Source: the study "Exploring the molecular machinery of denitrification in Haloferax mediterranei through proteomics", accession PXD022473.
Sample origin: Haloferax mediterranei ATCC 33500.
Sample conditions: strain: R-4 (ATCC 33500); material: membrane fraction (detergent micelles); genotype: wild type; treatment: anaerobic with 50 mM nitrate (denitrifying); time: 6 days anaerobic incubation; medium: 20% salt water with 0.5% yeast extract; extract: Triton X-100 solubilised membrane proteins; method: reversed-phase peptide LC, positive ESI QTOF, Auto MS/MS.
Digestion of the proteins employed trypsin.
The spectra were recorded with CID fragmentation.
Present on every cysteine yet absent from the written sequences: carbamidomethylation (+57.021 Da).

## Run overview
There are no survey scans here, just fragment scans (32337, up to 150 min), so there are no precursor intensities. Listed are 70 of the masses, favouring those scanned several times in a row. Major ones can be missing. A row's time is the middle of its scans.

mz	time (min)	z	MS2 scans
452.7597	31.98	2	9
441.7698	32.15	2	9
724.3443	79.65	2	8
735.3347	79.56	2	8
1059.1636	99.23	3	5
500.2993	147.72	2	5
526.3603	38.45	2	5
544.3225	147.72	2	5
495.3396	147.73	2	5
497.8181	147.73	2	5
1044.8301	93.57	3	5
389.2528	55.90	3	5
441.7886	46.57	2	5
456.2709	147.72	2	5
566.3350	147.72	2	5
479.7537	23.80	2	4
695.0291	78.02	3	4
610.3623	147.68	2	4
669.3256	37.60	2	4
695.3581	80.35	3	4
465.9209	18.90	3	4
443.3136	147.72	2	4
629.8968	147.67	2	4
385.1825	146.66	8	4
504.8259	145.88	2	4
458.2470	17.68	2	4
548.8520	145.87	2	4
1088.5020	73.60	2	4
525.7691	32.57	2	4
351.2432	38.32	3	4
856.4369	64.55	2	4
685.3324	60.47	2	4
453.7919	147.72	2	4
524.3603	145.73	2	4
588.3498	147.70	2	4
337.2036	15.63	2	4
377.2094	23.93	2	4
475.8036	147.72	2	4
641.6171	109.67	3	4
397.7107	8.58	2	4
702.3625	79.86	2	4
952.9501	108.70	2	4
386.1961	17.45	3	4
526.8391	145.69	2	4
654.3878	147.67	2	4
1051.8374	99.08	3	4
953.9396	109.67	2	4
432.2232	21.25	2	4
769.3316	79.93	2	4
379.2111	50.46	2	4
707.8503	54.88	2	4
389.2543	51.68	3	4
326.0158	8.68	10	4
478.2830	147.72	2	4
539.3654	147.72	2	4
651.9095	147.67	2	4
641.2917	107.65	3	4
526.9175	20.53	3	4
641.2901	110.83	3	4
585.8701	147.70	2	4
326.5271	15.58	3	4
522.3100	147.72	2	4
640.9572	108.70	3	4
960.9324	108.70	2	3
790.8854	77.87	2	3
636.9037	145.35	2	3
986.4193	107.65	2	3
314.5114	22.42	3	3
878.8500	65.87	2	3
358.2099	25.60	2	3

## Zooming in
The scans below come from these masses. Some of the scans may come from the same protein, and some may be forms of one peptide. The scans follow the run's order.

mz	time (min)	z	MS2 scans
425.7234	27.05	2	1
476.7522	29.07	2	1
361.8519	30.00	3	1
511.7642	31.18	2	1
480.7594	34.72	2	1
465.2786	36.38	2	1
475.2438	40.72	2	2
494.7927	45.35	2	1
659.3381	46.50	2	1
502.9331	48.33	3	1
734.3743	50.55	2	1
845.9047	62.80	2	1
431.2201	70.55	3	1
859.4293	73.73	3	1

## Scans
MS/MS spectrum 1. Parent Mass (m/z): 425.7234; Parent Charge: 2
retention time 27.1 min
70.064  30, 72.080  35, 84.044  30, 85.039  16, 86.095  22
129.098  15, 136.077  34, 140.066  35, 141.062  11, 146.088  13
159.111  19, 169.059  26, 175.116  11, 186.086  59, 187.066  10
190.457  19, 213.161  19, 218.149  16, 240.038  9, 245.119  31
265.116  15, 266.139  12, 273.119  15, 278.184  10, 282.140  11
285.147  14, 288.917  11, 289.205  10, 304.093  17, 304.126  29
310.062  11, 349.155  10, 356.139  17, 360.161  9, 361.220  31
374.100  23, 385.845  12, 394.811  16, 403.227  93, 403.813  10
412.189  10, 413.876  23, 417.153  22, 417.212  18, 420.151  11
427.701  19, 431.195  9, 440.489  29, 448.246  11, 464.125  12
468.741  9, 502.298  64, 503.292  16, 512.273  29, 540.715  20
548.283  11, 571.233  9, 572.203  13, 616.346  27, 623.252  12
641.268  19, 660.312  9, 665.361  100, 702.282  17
ID: ANYVIDR (strong, 90%)
Marked peaks:
* 72.080 = V immonium
* 86.095 = L/I immonium
* 136.077 = Y immonium
* 169.059 = b2-NH3
* 175.116 = y1
* 186.086 = b2
* 273.119 = y2-NH3
* 349.155 = b3
* 403.227 = y3
* 417.212 = p-NH3++
* 431.195 = b4-NH3
* 502.298 = y4
* 665.361 = y5

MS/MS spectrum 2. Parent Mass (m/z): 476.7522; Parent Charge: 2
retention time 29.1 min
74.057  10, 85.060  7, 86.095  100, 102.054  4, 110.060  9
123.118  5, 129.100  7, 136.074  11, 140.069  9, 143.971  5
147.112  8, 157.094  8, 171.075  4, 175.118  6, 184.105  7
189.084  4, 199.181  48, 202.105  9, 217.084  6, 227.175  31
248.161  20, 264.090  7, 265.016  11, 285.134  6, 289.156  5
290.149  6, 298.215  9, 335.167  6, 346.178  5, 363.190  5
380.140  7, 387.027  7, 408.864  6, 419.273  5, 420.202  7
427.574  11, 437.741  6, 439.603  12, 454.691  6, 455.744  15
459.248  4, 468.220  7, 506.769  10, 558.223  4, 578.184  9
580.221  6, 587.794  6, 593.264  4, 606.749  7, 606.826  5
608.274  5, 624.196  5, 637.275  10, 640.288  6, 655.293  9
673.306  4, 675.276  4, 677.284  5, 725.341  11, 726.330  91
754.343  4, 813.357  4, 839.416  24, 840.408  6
ID: ILAEYDTK (very strong, 99%)
Marked peaks:
* 86.095 = L/I immonium
* 102.054 = E immonium
* 136.074 = Y immonium
* 147.112 = y1
* 199.181 = a2
* 217.084 = internal-DT
* 227.175 = b2
* 248.161 = y2
* 298.215 = b3
* 363.190 = y3
* 637.275 = y5-H2O
* 655.293 = y5
* 726.330 = y6
* 839.416 = y7

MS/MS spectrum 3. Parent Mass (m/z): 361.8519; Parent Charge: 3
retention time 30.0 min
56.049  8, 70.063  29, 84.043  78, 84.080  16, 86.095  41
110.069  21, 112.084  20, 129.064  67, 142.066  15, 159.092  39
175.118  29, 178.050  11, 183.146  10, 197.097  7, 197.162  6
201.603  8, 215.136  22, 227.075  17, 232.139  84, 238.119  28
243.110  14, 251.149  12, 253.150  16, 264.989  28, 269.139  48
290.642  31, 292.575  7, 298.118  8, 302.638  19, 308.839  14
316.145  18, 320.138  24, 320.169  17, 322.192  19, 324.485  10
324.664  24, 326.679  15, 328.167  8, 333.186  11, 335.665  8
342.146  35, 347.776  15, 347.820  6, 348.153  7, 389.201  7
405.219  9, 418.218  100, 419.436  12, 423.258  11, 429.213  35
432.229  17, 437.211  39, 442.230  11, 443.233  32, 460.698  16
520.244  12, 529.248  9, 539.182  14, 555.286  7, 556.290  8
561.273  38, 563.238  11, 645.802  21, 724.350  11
ID: DLHATQWGR (strong, 85%); else something else (very weak, 15%)
Marked peaks:
* 84.043 = Q-NH3 immonium
* 86.095 = L/I immonium
* 110.069 = H immonium
* 159.092 = W immonium
* 175.118 = y1
* 232.139 = y2
* 324.664 = b6-H2O++
* 418.218 = y3
* 437.211 = b4
* 520.244 = b5-H2O
* 529.248 = y4-NH3

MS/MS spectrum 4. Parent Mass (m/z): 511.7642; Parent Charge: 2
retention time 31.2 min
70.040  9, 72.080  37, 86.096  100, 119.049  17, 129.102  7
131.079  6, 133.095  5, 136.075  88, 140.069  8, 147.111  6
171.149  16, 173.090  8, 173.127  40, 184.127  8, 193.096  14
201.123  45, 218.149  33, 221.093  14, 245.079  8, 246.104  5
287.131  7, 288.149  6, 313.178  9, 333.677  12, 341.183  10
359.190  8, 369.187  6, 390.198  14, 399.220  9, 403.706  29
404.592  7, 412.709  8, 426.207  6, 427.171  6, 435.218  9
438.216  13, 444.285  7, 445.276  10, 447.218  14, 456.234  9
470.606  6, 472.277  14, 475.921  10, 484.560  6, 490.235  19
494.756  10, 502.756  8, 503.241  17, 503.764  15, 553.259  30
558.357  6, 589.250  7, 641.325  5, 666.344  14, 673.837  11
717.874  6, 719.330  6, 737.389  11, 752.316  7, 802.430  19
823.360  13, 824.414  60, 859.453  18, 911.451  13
ID: YGDEIQVAK (very strong, 99%)
Marked peaks:
* 72.080 = V immonium
* 86.096 = L/I immonium
* 129.102 = y1-H2O
* 136.075 = Y immonium
* 147.111 = y1
* 193.096 = a2
* 201.123 = y2-NH3
* 218.149 = y2
* 221.093 = b2
* 445.276 = y4
* 502.756 = p-H2O++
* 503.241 = p-NH3++
* 558.357 = y5
* 802.430 = y7
* 859.453 = y8

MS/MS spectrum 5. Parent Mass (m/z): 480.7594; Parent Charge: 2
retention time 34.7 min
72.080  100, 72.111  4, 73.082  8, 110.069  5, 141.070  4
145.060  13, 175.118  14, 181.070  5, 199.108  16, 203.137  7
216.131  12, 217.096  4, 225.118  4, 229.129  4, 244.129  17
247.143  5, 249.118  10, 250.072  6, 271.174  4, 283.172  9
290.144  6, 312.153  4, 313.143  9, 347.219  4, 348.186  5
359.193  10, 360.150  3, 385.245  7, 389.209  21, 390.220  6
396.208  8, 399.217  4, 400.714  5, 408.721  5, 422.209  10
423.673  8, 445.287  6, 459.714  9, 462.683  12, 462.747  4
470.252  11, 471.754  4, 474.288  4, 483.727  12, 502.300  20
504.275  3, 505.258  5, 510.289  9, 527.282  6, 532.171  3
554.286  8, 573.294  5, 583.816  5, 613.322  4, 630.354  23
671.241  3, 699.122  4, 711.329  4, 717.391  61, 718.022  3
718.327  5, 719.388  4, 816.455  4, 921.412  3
ID: SGVSQLVDR (very strong, 99%)
Marked peaks:
* 72.080 = V immonium
* 73.082 = V immonium isotope
* 145.060 = b2
* 175.118 = y1
* 216.131 = a3
* 244.129 = b3
* 290.144 = y2
* 359.193 = y6++
* 389.209 = y3
* 471.754 = p-H2O++
* 502.300 = y4
* 554.286 = b6-H2O
* 613.322 = y5-NH3
* 630.354 = y5
* 717.391 = y6
* 816.455 = y7

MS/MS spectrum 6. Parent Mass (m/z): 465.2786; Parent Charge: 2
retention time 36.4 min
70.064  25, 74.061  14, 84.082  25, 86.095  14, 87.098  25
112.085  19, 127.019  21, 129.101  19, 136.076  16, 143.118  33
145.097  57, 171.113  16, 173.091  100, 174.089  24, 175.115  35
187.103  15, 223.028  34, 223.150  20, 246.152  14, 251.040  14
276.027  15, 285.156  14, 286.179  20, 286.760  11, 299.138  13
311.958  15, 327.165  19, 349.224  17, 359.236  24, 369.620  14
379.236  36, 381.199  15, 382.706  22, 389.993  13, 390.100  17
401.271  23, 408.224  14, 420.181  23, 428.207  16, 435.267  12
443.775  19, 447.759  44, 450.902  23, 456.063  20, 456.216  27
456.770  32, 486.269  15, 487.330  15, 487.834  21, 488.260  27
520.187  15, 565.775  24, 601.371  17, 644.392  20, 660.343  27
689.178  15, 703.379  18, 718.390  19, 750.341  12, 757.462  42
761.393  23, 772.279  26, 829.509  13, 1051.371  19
ID: none found

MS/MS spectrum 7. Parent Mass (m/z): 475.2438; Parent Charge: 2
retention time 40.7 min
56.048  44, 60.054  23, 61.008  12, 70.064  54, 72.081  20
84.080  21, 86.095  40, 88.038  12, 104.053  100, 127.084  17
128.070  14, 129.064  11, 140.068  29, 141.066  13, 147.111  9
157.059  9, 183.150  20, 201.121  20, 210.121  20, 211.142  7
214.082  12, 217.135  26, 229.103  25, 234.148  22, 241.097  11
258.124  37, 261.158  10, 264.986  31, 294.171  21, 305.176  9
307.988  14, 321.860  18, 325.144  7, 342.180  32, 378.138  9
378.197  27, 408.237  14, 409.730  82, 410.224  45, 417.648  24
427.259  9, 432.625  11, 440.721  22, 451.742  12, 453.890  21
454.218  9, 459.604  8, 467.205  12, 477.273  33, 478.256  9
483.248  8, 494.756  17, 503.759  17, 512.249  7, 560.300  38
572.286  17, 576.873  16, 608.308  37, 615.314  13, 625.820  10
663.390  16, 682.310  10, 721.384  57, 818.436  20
ID: MPIMVGSSK (very strong, 99%)
Marked peaks:
* 70.064 = P immonium
* 72.081 = V immonium
* 84.080 = K-NH3 immonium
* 86.095 = L/I immonium
* 104.053 = M immonium
* 147.111 = y1
* 183.150 = internal-PI-CO
* 211.142 = internal-PI
* 229.103 = b2
* 234.148 = y2
* 342.180 = b3
* 378.197 = y4
* 409.730 = y8++
* 477.273 = y5
* 572.286 = b5
* 608.308 = y6
* 721.384 = y7
* 818.436 = y8

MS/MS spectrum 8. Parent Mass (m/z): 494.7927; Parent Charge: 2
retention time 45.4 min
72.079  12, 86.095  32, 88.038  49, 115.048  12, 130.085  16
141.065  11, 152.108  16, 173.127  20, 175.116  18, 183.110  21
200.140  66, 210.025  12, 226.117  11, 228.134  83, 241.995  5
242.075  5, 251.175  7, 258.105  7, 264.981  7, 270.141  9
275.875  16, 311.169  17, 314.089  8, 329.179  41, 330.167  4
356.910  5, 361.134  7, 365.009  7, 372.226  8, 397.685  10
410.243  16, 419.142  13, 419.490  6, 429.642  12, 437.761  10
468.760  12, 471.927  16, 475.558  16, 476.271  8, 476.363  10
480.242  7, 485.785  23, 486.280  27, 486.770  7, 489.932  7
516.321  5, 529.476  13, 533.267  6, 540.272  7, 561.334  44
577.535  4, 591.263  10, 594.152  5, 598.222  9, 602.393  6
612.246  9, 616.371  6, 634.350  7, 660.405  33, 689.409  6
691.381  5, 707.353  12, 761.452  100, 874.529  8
ID: NLTVSTVVR (very strong, 99%)
Marked peaks:
* 72.079 = V immonium
* 86.095 = L/I immonium
* 175.116 = y1
* 200.140 = a2
* 228.134 = b2
* 311.169 = b3-H2O
* 329.179 = b3
* 372.226 = y7-H2O++
* 410.243 = b4-H2O
* 485.785 = p-H2O++
* 486.280 = p-NH3++
* 561.334 = y5
* 660.405 = y6
* 761.452 = y7
* 874.529 = y8

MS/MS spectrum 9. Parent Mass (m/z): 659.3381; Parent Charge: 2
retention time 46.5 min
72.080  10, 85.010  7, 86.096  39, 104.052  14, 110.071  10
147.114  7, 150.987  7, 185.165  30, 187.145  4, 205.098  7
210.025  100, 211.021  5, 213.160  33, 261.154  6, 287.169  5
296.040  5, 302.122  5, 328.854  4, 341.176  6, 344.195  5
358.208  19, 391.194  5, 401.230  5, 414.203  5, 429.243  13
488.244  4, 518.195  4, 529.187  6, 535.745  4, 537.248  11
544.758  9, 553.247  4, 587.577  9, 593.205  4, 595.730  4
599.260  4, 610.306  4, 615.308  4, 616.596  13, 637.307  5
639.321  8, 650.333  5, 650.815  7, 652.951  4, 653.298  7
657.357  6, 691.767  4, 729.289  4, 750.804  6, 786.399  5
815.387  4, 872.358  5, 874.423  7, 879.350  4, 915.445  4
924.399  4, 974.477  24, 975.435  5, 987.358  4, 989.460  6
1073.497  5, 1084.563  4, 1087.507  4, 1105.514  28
ID: VLMTSEDLAPNK (very strong, 99%)
Marked peaks:
* 72.080 = V immonium
* 86.096 = L/I immonium
* 104.052 = M immonium
* 147.114 = y1
* 185.165 = a2
* 213.160 = b2
* 261.154 = y2
* 341.176 = y3-NH3
* 344.195 = b3
* 358.208 = y3
* 429.243 = y4
* 544.758 = y10-NH3++
* 650.333 = p-H2O++
* 650.815 = p-NH3++
* 657.357 = y6
* 786.399 = y7
* 974.477 = y9
* 1087.507 = y10-H2O
* 1105.514 = y10

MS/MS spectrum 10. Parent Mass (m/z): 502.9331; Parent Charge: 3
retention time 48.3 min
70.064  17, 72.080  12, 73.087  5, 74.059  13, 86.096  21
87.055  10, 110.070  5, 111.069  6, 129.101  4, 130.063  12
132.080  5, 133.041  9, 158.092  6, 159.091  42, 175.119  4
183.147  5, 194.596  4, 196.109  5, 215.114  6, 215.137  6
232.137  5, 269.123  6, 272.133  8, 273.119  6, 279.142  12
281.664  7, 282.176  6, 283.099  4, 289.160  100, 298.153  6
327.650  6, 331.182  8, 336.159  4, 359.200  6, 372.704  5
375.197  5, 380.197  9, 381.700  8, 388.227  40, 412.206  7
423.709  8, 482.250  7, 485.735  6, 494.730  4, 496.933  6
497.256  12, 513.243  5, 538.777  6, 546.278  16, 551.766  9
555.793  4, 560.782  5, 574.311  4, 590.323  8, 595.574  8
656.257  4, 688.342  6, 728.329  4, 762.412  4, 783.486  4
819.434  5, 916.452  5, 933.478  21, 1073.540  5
ID: LEHPIATGNWVGGR (very strong, 99%)
Marked peaks:
* 70.064 = P immonium
* 72.080 = V immonium
* 74.059 = T immonium
* 86.096 = L/I immonium
* 87.055 = N immonium
* 110.070 = H immonium
* 158.092 = y1-NH3
* 159.091 = W immonium
* 175.119 = y1
* 215.114 = y2-NH3
* 215.137 = a2
* 232.137 = y2
* 272.133 = y3-NH3
* 273.119 = internal-TGN
* 279.142 = y5-NH3++
* 289.160 = y3
* 331.182 = b6++
* 336.159 = y6-NH3++
* 372.704 = b7-H2O++
* 380.197 = b3
* 388.227 = y4
* 423.709 = y8++
* 496.933 = p-H2O+++
* 497.256 = p-NH3+++
* 551.766 = b10-NH3++
* 555.793 = y11-NH3++
* 574.311 = y5
* 590.323 = b5
* 688.342 = y6
* 762.412 = b7
* 819.434 = b8
* 916.452 = b9-NH3
* 933.478 = b9

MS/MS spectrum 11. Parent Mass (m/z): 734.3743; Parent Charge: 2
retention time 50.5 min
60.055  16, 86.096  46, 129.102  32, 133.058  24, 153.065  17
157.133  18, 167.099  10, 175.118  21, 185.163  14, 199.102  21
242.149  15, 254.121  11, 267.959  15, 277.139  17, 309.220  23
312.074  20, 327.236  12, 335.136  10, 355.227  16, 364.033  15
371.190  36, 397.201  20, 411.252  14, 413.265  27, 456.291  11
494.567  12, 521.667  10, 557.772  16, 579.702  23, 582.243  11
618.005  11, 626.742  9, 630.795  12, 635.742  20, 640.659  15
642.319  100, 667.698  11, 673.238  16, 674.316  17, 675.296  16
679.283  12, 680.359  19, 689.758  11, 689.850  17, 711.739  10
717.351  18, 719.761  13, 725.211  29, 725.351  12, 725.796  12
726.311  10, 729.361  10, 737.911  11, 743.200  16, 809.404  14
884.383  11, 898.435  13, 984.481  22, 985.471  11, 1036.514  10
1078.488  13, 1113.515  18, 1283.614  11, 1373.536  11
ID: ALGLESDEEIVHR (very strong, 99%)
Marked peaks:
* 86.096 = L/I immonium
* 157.133 = a2
* 175.118 = y1
* 242.149 = b3
* 327.236 = a4
* 355.227 = b4
* 411.252 = y3
* 642.319 = y11++
* 689.850 = y12-H2O++
* 984.481 = y8
* 1113.515 = y9
* 1283.614 = y11

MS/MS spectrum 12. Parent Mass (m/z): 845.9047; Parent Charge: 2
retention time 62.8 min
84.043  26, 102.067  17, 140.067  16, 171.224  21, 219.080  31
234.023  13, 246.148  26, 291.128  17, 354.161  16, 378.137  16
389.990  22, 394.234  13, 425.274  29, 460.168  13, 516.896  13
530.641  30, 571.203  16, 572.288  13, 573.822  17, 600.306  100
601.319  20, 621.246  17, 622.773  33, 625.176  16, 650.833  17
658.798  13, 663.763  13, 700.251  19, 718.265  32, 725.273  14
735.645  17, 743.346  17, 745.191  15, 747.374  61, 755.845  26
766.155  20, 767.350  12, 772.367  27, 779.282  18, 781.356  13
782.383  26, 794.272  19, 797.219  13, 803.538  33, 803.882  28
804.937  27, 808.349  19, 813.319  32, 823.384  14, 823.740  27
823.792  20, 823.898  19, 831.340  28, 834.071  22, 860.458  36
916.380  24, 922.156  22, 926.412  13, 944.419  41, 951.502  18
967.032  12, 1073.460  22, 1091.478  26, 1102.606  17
ID: EADGSEELLFPQEAR (strong, 90%)
Marked peaks:
* 84.043 = E-H2O immonium
* 460.168 = b5
* 571.203 = b6-H2O
* 600.306 = y5
* 650.833 = y11-H2O++
* 700.251 = b7-H2O
* 718.265 = b7
* 747.374 = y6
* 772.367 = y14-H2O++
* 813.319 = b8-H2O
* 831.340 = b8
* 860.458 = y7
* 926.412 = b9-H2O
* 944.419 = b9
* 1073.460 = b10-H2O
* 1091.478 = b10
* 1102.606 = y9

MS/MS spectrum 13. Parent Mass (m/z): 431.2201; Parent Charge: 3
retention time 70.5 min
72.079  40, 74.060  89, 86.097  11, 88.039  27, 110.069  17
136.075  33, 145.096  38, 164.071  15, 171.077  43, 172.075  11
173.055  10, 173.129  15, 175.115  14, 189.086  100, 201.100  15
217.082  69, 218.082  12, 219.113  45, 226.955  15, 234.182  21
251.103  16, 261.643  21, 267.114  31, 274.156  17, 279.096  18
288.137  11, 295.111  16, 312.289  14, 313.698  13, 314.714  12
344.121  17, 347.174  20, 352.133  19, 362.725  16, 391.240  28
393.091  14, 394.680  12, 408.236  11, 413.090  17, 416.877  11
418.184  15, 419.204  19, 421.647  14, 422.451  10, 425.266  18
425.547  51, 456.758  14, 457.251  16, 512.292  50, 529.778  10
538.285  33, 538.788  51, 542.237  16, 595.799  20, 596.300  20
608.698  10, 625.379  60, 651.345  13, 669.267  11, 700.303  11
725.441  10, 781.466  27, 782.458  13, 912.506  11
ID: TDYMGVLSHLR (very strong, 99%)
Marked peaks:
* 72.079 = V immonium
* 74.060 = a1
* 86.097 = L/I immonium
* 88.039 = D immonium
* 110.069 = H immonium
* 136.075 = Y immonium
* 189.086 = a2
* 217.082 = b2
* 251.103 = internal-DY-CO
* 267.114 = internal-YM-CO
* 279.096 = internal-DY
* 288.137 = internal-MGV
* 295.111 = internal-YM
* 352.133 = internal-YMG
* 362.725 = y6++
* 391.240 = y7++
* 408.236 = y3-NH3
* 425.266 = y3
* 425.547 = p-NH3+++
* 456.758 = y8++
* 512.292 = y4
* 529.778 = y9-NH3++
* 538.285 = y9++
* 595.799 = y10++
* 596.300 = y10++ isotope
* 625.379 = y5
* 781.466 = y7
* 912.506 = y8

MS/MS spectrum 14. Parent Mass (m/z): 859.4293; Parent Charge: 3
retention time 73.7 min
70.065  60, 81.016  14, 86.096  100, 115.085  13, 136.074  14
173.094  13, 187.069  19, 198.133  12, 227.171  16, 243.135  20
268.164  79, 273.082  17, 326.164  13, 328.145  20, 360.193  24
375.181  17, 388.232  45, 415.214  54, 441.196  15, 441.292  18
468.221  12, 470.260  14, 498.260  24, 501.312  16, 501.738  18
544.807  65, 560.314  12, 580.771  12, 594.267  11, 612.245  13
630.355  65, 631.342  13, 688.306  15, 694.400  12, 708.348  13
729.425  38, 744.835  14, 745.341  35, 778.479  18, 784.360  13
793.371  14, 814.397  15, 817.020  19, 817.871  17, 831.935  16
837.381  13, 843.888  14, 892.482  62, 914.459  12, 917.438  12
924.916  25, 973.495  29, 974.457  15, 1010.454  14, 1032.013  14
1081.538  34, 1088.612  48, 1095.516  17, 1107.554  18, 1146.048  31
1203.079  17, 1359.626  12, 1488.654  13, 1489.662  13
ID: ATIETDIGDKEGEEPVYVELGGVR (very strong, 99%)
Marked peaks:
* 70.065 = P immonium
* 86.096 = L/I immonium
* 136.074 = Y immonium
* 173.094 = b2
* 187.069 = internal-EG
* 243.135 = internal-IE
* 268.164 = b3-H2O
* 360.193 = internal-PVY
* 388.232 = y4
* 415.214 = b4
* 498.260 = b5-H2O
* 501.312 = y5
* 544.807 = y10++
* 630.355 = y6
* 729.425 = y7
* 744.835 = b14++
* 784.360 = b15-H2O++
* 793.371 = b15++
* 892.482 = y8
* 973.495 = y18++
* 1081.538 = y20++
* 1088.612 = y10
* 1146.048 = y21++
* 1359.626 = b13
* 1488.654 = b14
* 1489.662 = b14 isotope

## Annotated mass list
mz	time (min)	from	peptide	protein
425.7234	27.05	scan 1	ANYVIDR	rpoB''
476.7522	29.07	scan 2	ILAEYDTK	rpoB''
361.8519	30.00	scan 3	DLHATQWGR	rpoB''
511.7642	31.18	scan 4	YGDEIQVAK	rpoB''
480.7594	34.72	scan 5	SGVSQLVDR	rpoB''
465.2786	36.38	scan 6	unassigned	-
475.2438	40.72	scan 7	MPIMVGSSK	rpoB''
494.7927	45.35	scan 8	NLTVSTVVR	rpoB''
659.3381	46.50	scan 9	VLMTSEDLAPNK	rpoB''
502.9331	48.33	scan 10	LEHPIATGNWVGGR	rpoB''
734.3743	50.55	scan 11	ALGLESDEEIVHR	rpoB''
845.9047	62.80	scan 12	EADGSEELLFPQEAR	rpoB''
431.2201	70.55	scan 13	TDYMGVLSHLR	rpoB''
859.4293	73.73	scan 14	ATIETDIGDKEGEEPVYVELGGVR	rpoB''

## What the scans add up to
- Scans 1, 2, 3, 4, 5, 7, 8, 9, 10, 11, 12, 13 and 14: 13 peptides of DNA-directed RNA polymerase (rpoB'', I3R1G0). These scans cover residues 43-66, 74-88, 126-134, 167-195, 236-248, 295-301, 388-396, 404-437 and 454-462 of its 521 residues.